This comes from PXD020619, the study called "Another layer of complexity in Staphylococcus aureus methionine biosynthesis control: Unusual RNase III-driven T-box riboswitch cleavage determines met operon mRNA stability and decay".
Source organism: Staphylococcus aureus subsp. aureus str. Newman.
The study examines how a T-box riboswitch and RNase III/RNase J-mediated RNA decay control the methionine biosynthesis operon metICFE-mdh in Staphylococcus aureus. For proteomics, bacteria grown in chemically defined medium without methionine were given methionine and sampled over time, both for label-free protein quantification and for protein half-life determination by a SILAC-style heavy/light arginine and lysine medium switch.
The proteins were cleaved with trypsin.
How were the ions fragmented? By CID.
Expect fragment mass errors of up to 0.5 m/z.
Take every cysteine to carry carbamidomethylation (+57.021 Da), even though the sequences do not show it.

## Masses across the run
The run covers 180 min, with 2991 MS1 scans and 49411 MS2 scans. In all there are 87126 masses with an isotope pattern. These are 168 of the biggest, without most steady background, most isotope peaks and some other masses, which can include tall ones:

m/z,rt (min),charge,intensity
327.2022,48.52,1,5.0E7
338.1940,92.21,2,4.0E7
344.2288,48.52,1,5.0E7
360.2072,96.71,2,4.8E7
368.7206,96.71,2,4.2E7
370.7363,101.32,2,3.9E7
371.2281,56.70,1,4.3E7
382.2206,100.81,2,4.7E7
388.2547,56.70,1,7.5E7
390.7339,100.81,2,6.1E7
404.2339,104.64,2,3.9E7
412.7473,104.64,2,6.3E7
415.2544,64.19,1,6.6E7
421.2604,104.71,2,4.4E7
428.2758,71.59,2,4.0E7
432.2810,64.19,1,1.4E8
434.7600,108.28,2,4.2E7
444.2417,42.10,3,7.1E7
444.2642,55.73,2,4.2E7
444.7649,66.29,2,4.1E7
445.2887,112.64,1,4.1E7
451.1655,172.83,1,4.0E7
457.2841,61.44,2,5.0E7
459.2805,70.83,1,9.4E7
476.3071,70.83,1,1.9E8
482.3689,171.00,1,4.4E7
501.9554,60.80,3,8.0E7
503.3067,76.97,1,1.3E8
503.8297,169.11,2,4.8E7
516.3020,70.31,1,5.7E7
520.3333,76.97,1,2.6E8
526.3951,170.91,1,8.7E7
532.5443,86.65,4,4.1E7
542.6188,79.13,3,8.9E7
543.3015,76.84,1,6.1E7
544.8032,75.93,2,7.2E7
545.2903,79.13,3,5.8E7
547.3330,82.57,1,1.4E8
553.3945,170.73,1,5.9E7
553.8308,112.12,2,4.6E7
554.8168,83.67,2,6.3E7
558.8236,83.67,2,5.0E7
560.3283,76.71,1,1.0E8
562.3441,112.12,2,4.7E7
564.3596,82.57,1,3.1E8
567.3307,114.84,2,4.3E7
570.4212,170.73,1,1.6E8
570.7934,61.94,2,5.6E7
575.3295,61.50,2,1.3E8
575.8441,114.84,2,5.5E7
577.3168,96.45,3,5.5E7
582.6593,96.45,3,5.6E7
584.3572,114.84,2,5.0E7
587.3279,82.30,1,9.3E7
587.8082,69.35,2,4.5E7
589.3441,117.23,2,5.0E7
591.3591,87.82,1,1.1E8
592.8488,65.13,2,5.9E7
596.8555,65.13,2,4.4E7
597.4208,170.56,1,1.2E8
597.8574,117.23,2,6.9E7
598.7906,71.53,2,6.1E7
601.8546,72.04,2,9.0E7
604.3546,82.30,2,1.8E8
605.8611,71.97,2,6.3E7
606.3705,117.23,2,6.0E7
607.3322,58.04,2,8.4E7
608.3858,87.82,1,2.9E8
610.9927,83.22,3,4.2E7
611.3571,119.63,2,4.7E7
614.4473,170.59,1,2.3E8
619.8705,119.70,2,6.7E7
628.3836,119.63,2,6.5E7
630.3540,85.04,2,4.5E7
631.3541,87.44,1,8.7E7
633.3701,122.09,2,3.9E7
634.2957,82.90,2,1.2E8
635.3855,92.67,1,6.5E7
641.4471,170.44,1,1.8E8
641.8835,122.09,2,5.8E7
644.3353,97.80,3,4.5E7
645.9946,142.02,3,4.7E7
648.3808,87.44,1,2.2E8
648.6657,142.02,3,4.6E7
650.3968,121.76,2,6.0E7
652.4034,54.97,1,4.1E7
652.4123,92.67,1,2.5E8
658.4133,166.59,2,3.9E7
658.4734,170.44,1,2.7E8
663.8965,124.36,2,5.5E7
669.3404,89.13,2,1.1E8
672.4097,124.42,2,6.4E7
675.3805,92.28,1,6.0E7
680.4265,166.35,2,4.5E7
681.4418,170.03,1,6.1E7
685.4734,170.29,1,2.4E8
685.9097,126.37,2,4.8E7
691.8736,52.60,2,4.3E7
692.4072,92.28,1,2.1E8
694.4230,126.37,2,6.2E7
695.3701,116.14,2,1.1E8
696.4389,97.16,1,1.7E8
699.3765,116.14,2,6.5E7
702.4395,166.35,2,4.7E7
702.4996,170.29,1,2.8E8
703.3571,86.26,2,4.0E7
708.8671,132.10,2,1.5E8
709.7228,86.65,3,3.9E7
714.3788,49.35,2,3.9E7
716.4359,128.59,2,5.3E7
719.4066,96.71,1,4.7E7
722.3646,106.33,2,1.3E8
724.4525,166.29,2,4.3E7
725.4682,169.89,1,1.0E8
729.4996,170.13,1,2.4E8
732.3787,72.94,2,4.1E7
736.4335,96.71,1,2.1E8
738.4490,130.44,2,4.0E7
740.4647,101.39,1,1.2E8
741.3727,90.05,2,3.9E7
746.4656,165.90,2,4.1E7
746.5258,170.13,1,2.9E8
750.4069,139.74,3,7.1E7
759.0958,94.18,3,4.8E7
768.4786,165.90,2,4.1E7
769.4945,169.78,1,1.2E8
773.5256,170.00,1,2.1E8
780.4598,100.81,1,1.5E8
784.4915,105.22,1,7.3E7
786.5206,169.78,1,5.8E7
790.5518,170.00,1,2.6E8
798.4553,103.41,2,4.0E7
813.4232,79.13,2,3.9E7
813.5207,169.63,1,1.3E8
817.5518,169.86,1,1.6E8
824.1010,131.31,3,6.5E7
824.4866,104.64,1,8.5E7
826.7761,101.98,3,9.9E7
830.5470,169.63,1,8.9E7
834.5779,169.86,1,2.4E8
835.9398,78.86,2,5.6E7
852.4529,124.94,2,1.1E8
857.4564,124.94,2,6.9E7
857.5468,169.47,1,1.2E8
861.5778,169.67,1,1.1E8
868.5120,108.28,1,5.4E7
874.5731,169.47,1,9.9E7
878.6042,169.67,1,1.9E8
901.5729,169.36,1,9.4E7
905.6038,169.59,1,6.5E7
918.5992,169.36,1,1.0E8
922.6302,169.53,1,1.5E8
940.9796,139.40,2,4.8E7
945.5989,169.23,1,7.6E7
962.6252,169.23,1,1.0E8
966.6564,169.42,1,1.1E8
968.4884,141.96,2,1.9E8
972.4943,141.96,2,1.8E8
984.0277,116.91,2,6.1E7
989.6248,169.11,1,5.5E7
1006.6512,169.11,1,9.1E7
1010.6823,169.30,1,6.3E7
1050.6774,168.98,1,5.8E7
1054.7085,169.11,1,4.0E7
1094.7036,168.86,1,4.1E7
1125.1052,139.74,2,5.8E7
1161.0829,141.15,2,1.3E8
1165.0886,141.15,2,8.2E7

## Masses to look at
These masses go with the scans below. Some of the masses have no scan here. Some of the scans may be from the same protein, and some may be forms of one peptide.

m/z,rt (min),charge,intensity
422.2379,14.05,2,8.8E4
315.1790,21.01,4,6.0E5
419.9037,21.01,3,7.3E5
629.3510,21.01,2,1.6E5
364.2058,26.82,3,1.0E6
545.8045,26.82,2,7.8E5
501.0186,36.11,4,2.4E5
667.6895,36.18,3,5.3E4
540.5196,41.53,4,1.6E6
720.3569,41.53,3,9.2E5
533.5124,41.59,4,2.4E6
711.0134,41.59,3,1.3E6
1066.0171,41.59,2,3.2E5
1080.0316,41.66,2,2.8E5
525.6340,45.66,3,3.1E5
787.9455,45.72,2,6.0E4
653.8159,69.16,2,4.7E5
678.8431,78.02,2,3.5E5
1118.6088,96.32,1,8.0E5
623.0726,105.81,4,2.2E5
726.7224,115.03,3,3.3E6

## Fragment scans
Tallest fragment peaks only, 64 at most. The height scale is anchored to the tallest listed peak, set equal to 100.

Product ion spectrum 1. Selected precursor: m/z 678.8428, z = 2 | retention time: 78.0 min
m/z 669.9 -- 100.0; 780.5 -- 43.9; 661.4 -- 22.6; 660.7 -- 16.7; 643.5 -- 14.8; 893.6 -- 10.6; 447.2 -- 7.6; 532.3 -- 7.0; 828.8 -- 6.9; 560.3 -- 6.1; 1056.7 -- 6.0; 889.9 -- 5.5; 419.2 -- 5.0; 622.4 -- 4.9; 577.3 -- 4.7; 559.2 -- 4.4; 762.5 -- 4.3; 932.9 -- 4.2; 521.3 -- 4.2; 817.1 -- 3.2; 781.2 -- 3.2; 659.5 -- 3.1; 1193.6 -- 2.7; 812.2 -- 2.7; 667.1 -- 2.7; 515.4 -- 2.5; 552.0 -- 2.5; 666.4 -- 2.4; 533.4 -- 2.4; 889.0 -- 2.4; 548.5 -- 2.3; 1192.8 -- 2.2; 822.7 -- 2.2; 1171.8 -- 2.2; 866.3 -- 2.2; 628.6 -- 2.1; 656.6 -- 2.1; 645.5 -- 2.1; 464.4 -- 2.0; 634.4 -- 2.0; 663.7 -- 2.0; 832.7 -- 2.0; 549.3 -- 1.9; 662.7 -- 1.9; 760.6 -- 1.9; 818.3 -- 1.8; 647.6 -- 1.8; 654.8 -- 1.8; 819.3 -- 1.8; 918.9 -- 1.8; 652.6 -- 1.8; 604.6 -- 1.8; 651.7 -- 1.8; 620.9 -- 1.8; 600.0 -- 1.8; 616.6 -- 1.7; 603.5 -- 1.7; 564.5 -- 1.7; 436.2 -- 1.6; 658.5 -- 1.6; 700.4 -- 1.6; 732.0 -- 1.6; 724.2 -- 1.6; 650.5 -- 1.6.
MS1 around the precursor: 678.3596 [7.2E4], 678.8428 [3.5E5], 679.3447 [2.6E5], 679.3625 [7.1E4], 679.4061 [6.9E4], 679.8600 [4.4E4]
Proposed sequence: QGDYITGTFQVK (high)
From: Signal peptidase IB (spsB, P0A070)
Labelled peaks: y4 = 521.3; y5 = 622.4; y7 = 780.5; y8 = 893.6; y9 = 1056.7; y10 = 1171.8; b4 = 464.4; b5 = 577.3; y7-H2O = 762.5; b4-NH3 = 447.2; b5-NH3 = 560.3; b11-NH3 = 1193.6; y6-H2O or b6-NH3 = 661.4; prec-H2O 2+ = 669.9

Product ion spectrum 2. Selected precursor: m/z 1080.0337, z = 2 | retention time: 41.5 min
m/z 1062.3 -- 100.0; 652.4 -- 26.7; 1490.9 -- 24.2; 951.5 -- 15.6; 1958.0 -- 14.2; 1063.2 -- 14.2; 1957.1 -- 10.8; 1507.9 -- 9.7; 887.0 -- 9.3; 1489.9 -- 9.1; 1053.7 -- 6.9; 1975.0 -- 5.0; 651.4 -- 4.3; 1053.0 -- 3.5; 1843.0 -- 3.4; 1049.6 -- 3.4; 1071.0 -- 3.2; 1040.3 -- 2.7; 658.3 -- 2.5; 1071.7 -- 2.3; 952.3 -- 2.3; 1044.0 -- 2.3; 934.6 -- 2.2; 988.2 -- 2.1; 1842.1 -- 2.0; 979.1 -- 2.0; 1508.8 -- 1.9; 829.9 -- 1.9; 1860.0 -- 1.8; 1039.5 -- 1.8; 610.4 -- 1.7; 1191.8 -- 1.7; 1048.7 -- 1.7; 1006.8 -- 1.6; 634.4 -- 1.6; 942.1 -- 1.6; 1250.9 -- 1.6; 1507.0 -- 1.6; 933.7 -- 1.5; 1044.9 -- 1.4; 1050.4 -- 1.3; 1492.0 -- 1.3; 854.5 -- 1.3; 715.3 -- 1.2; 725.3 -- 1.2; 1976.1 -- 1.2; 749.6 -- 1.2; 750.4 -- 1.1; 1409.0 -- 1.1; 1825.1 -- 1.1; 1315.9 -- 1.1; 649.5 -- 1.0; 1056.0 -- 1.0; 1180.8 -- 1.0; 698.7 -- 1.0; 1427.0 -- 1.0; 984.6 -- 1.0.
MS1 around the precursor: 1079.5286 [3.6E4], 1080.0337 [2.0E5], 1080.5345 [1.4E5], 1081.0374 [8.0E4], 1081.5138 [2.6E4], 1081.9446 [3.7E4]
Proposed sequence: QEENTIEVVR[Label:13C(6)15N(4)]PSDSK[Label:13C(6)15N(2)]EDR[Label:13C(6)15N(4)] (high)
From: Large ribosomal subunit protein uL6 (rplF, A6QJ77)
Labelled peaks: y5 = 652.4; y8 = 951.5; y11 2+ = 658.3; y15 2+ = 887.0; b13 = 1507.9; b17 = 1975.0; b17 2+ = 988.2; y8-NH3 = 934.6; b13-H2O = 1489.9; b13-NH3 = 1490.9; b16-H2O = 1842.1; b16-NH3 = 1843.0; b17-H2O = 1957.1; b17-NH3 = 1958.0; prec-H2O 2+ = 1071.0; y8 iso1 = 952.3; b13-NH3 iso1 = 1492.0; b13 iso1 = 1508.8; b17 iso1 = 1976.1

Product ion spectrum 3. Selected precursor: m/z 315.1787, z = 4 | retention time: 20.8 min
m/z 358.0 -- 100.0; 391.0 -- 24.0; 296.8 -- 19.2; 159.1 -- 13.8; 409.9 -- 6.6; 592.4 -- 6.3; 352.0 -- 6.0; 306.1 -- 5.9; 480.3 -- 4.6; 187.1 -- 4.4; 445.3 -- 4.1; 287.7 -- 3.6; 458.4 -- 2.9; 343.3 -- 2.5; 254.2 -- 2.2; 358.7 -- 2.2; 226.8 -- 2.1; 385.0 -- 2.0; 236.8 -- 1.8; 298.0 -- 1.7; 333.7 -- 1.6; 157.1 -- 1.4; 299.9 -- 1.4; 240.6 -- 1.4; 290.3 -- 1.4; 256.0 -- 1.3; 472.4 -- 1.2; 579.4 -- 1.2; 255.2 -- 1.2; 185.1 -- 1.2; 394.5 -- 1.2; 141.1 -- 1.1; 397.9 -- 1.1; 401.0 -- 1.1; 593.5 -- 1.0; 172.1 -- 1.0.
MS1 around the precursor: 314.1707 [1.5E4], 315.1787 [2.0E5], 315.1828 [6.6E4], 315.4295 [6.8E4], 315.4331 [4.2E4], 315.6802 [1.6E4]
Proposed sequence: SVRPPEPYKGK (high)
From: Large ribosomal subunit protein uL6 (rplF, A6QJ77)
Labelled peaks: y5 = 592.4; y5 2+ = 296.8; y7 2+ = 409.9; y8 2+ = 458.4; y8 3+ = 306.1; y9 3+ = 358.0; y10 3+ = 391.0; b3 = 343.3; a2 = 159.1; y5 iso1 = 593.5

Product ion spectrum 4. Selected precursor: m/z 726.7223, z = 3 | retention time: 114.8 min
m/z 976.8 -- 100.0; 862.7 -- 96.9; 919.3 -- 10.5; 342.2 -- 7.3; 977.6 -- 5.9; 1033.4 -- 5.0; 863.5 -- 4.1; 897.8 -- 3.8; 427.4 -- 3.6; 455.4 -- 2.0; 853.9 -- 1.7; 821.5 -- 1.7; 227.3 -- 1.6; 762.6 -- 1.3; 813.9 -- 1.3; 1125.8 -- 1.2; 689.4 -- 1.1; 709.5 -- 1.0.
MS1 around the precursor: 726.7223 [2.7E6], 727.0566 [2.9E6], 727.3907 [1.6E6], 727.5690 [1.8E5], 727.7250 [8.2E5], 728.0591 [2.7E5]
Proposed sequence: IIDIPSDVTVTFDGNHVTVK[Label:13C(6)15N(2)] (fairly high)
From: Large ribosomal subunit protein uL6 (rplF, A6QJ77)
Labelled peaks: y7 = 762.6; y10 = 1125.8; y16 2+ = 862.7; y17 2+ = 919.3; y18 2+ = 976.8; y19 2+ = 1033.4; b2 = 227.3; b3 = 342.2; b4 = 455.4

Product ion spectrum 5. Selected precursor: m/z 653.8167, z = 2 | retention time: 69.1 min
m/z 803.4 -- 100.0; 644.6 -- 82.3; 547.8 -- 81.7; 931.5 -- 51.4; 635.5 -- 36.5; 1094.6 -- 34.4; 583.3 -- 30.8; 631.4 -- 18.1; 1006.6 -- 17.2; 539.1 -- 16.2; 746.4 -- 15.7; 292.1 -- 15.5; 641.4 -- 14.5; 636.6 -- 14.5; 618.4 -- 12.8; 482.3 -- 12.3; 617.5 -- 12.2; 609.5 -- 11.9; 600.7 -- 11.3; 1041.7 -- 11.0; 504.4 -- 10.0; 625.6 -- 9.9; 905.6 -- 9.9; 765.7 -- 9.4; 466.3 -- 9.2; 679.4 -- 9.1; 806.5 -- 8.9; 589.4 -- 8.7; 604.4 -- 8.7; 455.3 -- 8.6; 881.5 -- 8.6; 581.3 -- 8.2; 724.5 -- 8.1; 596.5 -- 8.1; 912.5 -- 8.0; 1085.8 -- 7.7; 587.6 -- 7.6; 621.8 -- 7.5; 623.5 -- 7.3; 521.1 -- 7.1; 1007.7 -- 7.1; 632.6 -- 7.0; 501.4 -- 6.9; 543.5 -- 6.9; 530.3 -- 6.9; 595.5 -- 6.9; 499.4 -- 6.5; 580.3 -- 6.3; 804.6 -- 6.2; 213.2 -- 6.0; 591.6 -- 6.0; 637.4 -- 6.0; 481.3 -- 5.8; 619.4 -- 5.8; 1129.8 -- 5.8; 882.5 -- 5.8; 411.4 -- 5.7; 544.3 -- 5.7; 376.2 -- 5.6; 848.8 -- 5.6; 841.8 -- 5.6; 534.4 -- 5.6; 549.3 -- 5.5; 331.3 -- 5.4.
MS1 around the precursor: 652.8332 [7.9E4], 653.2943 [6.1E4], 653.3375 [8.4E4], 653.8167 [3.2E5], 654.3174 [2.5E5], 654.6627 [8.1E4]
Proposed sequence: VLYQGYTCFR (high)
From: Monooxygenase family protein (NWMN_2206, A0A0H3KID8)
Labelled peaks: y3 = 482.3; y4 = 583.3; y5 = 746.4; y6 = 803.4; y7 = 931.5; y7 2+ = 466.3; y8 = 1094.6; y8 2+ = 547.8; y9 2+ = 604.4; b2 = 213.2; b3 = 376.2; b4 = 504.4; b6 = 724.5; b5-H2O = 543.5; prec-H2O 2+ = 644.6; y6 iso1 = 804.6

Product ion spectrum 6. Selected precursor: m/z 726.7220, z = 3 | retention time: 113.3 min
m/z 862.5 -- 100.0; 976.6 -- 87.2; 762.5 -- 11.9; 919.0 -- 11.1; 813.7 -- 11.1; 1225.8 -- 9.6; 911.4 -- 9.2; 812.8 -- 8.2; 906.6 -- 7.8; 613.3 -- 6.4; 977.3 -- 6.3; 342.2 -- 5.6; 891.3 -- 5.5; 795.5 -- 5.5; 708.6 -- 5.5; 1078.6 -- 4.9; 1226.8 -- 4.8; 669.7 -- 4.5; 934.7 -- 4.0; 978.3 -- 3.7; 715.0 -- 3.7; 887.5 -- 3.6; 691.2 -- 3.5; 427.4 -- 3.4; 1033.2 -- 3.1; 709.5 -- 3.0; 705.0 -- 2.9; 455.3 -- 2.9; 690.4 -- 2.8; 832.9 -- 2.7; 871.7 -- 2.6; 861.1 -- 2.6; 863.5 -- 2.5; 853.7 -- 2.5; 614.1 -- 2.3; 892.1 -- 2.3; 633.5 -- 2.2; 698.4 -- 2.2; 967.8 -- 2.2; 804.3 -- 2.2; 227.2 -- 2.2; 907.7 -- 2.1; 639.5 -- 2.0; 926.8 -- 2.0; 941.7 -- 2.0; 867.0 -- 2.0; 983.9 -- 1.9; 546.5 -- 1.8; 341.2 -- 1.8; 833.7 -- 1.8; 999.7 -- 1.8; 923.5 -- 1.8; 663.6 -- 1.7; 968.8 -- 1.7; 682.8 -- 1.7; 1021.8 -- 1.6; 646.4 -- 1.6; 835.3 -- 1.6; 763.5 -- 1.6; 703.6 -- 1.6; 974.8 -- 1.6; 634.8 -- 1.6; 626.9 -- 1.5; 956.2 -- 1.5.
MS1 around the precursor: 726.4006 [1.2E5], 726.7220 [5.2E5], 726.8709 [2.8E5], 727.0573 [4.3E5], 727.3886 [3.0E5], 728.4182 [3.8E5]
The same precursor as scan 4, but 2 min earlier. The peaks in common include scan 4's b2, b3, b4, y7, y16 2+, y17 2+, y18 2+ and y19 2+.
Proposed sequence: IIDIPSDVTVTFDGNHVTVK[Label:13C(6)15N(2)] (high)
From: Large ribosomal subunit protein uL6 (rplF, A6QJ77)
Labelled peaks: y7 = 762.5; y15 2+ = 813.7; y16 2+ = 862.5; y17 2+ = 919.0; y18 2+ = 976.6; y19 2+ = 1033.2; b2 = 227.2; b3 = 342.2; b4 = 455.3; b6 = 639.5; y7 iso1 = 763.5

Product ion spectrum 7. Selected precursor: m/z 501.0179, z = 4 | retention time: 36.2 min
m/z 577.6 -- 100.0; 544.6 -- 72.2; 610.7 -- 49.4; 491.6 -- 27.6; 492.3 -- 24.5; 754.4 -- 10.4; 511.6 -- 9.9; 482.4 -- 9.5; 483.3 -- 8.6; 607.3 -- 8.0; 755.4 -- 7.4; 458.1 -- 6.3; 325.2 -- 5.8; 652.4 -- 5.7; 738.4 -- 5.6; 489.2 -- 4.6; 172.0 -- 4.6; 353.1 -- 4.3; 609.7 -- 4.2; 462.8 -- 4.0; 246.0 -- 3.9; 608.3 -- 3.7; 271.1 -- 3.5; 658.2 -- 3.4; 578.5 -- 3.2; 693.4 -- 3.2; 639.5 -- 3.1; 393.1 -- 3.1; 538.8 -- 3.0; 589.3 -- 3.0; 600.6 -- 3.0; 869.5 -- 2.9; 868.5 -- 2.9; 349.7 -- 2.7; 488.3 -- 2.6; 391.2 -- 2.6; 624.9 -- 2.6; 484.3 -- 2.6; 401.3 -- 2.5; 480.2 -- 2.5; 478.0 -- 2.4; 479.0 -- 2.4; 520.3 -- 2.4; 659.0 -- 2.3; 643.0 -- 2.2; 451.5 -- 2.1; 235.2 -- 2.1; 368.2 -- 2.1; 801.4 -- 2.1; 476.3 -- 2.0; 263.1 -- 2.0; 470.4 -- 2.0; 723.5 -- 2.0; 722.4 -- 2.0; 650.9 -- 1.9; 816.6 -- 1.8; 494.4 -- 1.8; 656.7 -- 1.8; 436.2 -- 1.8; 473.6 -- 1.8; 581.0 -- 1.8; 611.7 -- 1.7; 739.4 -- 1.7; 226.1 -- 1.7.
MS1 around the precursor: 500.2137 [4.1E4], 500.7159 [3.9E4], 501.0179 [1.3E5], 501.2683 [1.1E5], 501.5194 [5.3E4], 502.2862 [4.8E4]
Proposed sequence: GNVVVFHANK[Label:13C(6)15N(2)]NDDYVK[Label:13C(6)15N(2)]R[Label:13C(6)15N(4)] (high)
From: Signal peptidase IB (spsB, P0A070)
Labelled peaks: y9 2+ = 589.3; y10 2+ = 624.9; y11 2+ = 693.4; y12 3+ = 511.6; y13 3+ = 544.6; y14 3+ = 577.6; y15 3+ = 610.7; b2 = 172.0; b3 = 271.1; b12 2+ = 652.4

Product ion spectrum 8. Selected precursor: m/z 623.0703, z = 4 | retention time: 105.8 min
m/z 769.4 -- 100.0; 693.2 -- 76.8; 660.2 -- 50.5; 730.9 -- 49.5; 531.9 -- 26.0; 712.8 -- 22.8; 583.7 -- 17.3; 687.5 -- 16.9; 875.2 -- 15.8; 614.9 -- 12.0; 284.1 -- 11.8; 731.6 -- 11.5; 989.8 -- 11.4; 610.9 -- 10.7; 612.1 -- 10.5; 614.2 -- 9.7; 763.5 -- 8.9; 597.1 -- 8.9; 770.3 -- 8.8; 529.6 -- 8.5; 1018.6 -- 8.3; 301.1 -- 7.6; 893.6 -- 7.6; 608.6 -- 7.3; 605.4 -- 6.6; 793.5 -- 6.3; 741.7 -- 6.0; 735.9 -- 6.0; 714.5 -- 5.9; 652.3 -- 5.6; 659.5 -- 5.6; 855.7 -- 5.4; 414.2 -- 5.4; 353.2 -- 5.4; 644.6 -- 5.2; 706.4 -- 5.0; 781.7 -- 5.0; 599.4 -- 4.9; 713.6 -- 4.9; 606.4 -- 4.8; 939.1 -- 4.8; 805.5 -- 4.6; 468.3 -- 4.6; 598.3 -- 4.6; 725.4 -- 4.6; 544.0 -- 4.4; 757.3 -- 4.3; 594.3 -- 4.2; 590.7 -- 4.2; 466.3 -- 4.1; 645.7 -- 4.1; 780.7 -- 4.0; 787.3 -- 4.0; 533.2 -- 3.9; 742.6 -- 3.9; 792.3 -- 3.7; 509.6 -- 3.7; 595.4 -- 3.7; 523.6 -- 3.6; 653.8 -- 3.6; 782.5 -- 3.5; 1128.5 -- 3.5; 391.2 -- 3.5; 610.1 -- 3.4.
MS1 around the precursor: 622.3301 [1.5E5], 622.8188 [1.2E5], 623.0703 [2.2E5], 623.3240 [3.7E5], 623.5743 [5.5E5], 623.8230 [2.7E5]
Proposed sequence: TNHGTTRALLN[Deamidated]NMVQGVSQGYVK (medium); or TNHGTTRALLNN[Deamidated]MVQGVSQGYVK (very low)
From: Large ribosomal subunit protein uL6 (rplF, A6QJ77)
Labelled peaks (first sequence): y4 = 466.3; y11 2+ = 598.3; y13 2+ = 712.8; y14 2+ = 769.4; y18 3+ = 660.2; b3 = 353.2

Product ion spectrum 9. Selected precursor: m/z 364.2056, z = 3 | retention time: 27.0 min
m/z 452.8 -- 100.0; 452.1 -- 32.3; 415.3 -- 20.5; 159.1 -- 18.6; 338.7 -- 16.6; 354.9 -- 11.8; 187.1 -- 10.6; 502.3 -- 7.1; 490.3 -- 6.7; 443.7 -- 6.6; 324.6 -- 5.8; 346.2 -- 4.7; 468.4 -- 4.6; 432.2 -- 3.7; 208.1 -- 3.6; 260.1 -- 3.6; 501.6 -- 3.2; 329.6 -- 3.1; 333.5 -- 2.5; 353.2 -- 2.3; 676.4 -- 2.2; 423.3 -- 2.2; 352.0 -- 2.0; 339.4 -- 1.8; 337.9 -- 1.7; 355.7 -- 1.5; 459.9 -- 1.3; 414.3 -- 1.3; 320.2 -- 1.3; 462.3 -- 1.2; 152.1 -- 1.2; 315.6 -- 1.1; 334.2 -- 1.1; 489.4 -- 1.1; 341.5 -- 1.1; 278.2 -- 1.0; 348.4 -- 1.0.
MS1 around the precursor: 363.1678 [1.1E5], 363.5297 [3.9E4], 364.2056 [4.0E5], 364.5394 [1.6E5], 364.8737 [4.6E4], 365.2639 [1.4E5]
Proposed sequence: SVR[Label:13C(6)15N(4)]PPEPYK[Label:13C(6)15N(2)] (high)
From: Large ribosomal subunit protein uL6 (rplF, A6QJ77)
Labelled peaks: y3 = 415.3; y3 2+ = 208.1; y7 2+ = 452.8; y8 2+ = 502.3; b2 = 187.1; b3 = 353.2; b6 = 676.4; b6 2+ = 338.7; b4-H2O = 432.2; a2 = 159.1

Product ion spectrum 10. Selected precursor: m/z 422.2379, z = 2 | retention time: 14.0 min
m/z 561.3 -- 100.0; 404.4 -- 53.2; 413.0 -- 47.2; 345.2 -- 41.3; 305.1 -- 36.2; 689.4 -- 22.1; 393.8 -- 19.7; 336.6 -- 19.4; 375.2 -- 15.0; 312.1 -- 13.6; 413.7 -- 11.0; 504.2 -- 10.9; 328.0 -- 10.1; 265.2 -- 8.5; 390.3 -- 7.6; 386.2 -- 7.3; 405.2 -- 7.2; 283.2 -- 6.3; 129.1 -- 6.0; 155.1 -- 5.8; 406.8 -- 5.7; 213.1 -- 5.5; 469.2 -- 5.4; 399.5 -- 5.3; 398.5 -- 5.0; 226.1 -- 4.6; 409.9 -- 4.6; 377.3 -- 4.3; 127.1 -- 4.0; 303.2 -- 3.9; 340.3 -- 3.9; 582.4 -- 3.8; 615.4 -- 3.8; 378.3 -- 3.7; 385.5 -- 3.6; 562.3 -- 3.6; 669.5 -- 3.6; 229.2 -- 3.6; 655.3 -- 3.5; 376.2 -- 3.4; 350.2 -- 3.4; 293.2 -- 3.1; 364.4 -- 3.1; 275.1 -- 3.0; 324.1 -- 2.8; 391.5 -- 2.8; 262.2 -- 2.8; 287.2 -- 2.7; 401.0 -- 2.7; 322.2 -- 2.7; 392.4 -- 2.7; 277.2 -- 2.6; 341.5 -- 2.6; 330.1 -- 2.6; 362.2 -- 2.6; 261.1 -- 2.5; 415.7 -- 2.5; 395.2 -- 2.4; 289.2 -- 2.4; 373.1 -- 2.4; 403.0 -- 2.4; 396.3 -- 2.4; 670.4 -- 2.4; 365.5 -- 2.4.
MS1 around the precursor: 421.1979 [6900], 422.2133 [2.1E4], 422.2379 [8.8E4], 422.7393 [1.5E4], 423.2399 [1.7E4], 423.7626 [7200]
Proposed sequence: GPKGELSR (high)
From: Large ribosomal subunit protein uL6 (rplF, A6QJ77)
Labelled peaks: y2 = 262.2; y3 = 375.2; y4 = 504.2; y5 = 561.3; y6 = 689.4; y6 2+ = 345.2; y7 2+ = 393.8; b2 = 155.1; b3 = 283.2; b4 = 340.3; b5 = 469.2; b6 = 582.4; b3-H2O = 265.2; b4-H2O = 322.2; a2 = 127.1; a4 = 312.1; prec-H2O 2+ = 413.0; y3 iso1 = 376.2; y5 iso1 = 562.3

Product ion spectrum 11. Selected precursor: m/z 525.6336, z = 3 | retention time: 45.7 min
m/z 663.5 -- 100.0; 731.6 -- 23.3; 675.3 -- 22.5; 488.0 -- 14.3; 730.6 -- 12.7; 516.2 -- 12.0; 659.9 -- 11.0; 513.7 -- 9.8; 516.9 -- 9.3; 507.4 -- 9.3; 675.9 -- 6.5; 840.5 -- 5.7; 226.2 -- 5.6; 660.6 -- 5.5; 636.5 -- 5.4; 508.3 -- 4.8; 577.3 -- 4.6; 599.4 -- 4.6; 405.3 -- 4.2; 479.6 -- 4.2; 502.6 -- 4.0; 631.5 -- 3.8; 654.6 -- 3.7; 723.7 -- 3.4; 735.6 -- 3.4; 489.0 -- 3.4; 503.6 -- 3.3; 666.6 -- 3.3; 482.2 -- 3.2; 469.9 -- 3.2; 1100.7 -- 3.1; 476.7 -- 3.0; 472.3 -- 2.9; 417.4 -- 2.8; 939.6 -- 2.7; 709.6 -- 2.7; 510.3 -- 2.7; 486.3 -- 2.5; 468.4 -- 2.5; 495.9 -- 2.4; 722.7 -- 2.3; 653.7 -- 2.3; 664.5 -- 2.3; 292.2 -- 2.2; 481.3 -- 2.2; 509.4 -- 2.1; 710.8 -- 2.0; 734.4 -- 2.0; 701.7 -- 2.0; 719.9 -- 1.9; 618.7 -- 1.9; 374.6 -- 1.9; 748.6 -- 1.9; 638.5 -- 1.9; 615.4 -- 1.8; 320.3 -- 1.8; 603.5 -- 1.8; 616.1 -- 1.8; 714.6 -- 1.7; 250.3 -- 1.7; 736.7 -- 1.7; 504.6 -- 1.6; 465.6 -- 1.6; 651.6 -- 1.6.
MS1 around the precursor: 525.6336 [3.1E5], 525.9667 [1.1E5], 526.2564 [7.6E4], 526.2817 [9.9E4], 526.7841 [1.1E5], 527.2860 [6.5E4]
Proposed sequence: IK[Label:13C(6)15N(2)]GDTIVSDK[Label:13C(6)15N(2)]FEAK[Label:13C(6)15N(2)] (high)
From: DUF5067 domain-containing protein (NWMN_0753, A0A0H3K6U8)
Labelled peaks: y2 = 226.2; y4 = 502.6; y7 = 840.5; y8 = 939.6; y12 2+ = 663.5; y13 2+ = 731.6; y13 3+ = 488.0; b6 = 636.5; b12 2+ = 675.3

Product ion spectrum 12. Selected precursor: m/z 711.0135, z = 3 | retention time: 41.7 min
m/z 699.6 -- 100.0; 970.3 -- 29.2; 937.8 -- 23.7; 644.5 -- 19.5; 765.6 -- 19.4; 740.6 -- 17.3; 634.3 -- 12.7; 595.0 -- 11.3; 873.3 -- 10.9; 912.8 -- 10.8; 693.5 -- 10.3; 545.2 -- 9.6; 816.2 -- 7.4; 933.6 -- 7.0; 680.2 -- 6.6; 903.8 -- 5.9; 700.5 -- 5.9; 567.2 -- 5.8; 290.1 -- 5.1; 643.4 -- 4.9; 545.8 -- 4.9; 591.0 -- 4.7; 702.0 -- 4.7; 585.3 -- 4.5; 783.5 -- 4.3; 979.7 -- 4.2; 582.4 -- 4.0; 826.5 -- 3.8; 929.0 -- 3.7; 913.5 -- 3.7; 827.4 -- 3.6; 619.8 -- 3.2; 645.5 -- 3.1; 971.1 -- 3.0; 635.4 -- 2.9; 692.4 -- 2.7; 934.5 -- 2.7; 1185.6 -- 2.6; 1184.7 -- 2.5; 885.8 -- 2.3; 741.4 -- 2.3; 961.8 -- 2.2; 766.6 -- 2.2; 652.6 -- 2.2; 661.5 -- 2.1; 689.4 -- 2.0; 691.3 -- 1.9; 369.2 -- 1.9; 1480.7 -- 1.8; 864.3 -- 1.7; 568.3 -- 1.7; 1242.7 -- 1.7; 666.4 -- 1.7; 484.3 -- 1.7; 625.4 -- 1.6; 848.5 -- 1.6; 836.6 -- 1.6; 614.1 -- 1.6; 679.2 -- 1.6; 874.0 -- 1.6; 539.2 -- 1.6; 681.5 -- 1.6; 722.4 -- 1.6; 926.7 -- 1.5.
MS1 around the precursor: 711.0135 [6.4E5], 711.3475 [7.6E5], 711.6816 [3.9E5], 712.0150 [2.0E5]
Proposed sequence: QEENTIEVVRPSDSKEDR (high)
From: Large ribosomal subunit protein uL6 (rplF, A6QJ77)
Labelled peaks: y2 = 290.1; y5 = 634.3; y8 = 933.6; y9 2+ = 545.2; y10 2+ = 595.0; y11 2+ = 644.5; y13 2+ = 765.6; y15 2+ = 873.3; y16 2+ = 937.8; b5-NH3 = 585.3; b7-H2O = 826.5; b13-H2O 2+ = 740.6; b16-H2O 2+ = 912.8; b17-H2O 2+ = 970.3; y5 iso1 = 635.4; y8 iso1 = 934.5

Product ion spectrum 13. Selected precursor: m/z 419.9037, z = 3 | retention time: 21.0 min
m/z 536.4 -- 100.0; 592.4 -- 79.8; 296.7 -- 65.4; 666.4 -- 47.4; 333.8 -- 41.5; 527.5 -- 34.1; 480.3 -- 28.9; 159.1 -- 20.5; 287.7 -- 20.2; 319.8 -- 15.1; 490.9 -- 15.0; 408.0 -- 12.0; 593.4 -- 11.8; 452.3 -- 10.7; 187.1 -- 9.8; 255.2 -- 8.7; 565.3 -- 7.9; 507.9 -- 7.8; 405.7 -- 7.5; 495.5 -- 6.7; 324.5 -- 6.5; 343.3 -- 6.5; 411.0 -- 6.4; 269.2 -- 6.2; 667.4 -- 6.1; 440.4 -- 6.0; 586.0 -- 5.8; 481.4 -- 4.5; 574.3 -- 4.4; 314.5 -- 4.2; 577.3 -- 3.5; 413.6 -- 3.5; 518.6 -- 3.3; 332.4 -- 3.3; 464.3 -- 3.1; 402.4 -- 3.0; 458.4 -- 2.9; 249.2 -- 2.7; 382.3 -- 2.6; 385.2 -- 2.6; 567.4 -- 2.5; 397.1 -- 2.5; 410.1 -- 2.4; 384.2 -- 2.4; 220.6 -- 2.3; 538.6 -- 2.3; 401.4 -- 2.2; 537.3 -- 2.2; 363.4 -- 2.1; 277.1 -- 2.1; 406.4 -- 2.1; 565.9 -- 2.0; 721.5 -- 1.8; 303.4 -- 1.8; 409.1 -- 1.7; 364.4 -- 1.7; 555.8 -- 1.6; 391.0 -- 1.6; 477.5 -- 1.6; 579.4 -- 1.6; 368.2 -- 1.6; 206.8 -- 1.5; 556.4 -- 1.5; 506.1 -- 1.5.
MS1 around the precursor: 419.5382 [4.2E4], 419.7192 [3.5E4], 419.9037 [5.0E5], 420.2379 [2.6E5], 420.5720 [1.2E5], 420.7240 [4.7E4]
The same neutral mass as scan 3, in a different charge state and at about the same time. The peaks in common include scan 3's b3, y5, y5 2+ and y8 2+.
Proposed sequence: SVRPPEPYKGK (high)
From: Large ribosomal subunit protein uL6 (rplF, A6QJ77)
Labelled peaks: y3 = 332.4; y4 = 495.5; y5 = 592.4; y5 2+ = 296.7; y8 2+ = 458.4; y9 2+ = 536.4; y10 2+ = 586.0; b2 = 187.1; b3 = 343.3; b4 = 440.4; b5 2+ = 269.2; b6 = 666.4; b6 2+ = 333.8; b7 2+ = 382.3; a2 = 159.1; y9-H2O 2+ or b9 2+ = 527.5; y5 iso1 = 593.4; b6 iso1 = 667.4

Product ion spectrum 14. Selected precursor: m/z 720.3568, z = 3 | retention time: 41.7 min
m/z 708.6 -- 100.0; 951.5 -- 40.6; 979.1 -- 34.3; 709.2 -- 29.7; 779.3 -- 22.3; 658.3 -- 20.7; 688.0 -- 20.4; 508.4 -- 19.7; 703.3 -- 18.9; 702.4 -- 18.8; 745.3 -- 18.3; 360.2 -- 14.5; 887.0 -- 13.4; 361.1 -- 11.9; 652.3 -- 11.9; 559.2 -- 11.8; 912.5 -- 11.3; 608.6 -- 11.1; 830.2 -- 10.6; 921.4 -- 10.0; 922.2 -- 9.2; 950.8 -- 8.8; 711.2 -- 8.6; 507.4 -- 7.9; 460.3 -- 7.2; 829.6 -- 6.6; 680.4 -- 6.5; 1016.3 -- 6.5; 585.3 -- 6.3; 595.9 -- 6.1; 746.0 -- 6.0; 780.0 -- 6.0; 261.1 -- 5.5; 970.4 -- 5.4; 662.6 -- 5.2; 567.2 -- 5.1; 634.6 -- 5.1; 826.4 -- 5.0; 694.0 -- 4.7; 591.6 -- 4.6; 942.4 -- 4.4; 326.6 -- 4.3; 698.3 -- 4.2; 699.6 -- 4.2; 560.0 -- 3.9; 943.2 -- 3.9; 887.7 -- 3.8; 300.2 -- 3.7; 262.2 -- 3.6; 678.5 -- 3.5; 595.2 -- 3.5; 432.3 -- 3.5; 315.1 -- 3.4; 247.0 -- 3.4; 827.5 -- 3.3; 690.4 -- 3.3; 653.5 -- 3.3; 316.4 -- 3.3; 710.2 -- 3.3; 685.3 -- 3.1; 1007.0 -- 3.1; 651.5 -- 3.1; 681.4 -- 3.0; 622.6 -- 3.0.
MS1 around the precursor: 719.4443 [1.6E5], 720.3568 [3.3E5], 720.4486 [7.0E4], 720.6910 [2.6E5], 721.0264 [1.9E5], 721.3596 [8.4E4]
Same neutral mass as scan 2, in a different charge state and at about the same time. The peaks in common include scan 2's y5, y11 2+ and y15 2+.
Proposed sequence: QEENTIEVVR[Label:13C(6)15N(4)]PSDSK[Label:13C(6)15N(2)]EDR[Label:13C(6)15N(4)] (high)
From: Large ribosomal subunit protein uL6 (rplF, A6QJ77)
Labelled peaks: y2 = 300.2; y5 = 652.3; y9 2+ = 559.2; y10 2+ = 608.6; y11 2+ = 658.3; y13 2+ = 779.3; y14 2+ = 830.2; y15 2+ = 887.0; b6-NH3 = 698.3; b7-H2O = 826.4; b12-H2O 2+ = 688.0; b13-H2O 2+ = 745.3; b17-H2O 2+ = 979.1; y8 or y16 2+ = 951.5; b7-H2O iso1 = 827.5

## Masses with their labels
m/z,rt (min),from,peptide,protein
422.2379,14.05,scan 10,GPKGELSR,rplF
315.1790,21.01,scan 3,SVRPPEPYKGK,rplF
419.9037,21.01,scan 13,SVRPPEPYKGK,rplF
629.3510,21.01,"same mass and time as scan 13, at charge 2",SVRPPEPYKGK,rplF
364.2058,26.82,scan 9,SVR[Label:13C(6)15N(4)]PPEPYK[Label:13C(6)15N(2)],rplF
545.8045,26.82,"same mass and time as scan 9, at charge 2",SVR[Label:13C(6)15N(4)]PPEPYK[Label:13C(6)15N(2)],rplF
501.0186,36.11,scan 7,GNVVVFHANK[Label:13C(6)15N(2)]NDDYVK[Label:13C(6)15N(2)]R[Label:13C(6)15N(4)],spsB
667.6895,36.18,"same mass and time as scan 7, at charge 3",GNVVVFHANK[Label:13C(6)15N(2)]NDDYVK[Label:13C(6)15N(2)]R[Label:13C(6)15N(4)],spsB
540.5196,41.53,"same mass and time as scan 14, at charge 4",QEENTIEVVR[Label:13C(6)15N(4)]PSDSK[Label:13C(6)15N(2)]EDR[Label:13C(6)15N(4)],rplF
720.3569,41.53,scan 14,QEENTIEVVR[Label:13C(6)15N(4)]PSDSK[Label:13C(6)15N(2)]EDR[Label:13C(6)15N(4)],rplF
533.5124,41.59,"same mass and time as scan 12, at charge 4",QEENTIEVVRPSDSKEDR,rplF
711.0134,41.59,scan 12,QEENTIEVVRPSDSKEDR,rplF
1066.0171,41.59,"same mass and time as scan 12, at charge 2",QEENTIEVVRPSDSKEDR,rplF
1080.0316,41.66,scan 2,QEENTIEVVR[Label:13C(6)15N(4)]PSDSK[Label:13C(6)15N(2)]EDR[Label:13C(6)15N(4)],rplF
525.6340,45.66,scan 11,IK[Label:13C(6)15N(2)]GDTIVSDK[Label:13C(6)15N(2)]FEAK[Label:13C(6)15N(2)],DUF5067 domain-containing protein (A0A0H3K6U8)
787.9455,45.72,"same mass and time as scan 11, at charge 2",IK[Label:13C(6)15N(2)]GDTIVSDK[Label:13C(6)15N(2)]FEAK[Label:13C(6)15N(2)],DUF5067 domain-containing protein (A0A0H3K6U8)
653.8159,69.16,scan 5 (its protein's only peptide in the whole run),VLYQGYTCFR,Monooxygenase family protein (A0A0H3KID8) (rests on one peptide)
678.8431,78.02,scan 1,QGDYITGTFQVK,spsB
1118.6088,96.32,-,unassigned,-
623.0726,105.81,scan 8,TNHGTTRALLN[Deamidated]NMVQGVSQGYVK (site uncertain),rplF
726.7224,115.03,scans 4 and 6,IIDIPSDVTVTFDGNHVTVK[Label:13C(6)15N(2)],rplF

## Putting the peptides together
- Scans 1 and 7: 2 peptides of Signal peptidase IB (spsB, P0A070). These scans cover residues 62-78 and 114-125 of its 191 residues.
- Scans 2, 3, 4, 6, 8, 9, 10, 12, 13 and 14: 6 peptides of Large ribosomal subunit protein uL6 (rplF, A6QJ77). These scans cover residues 8-35, 45-85 and 150-160 of its 178 residues.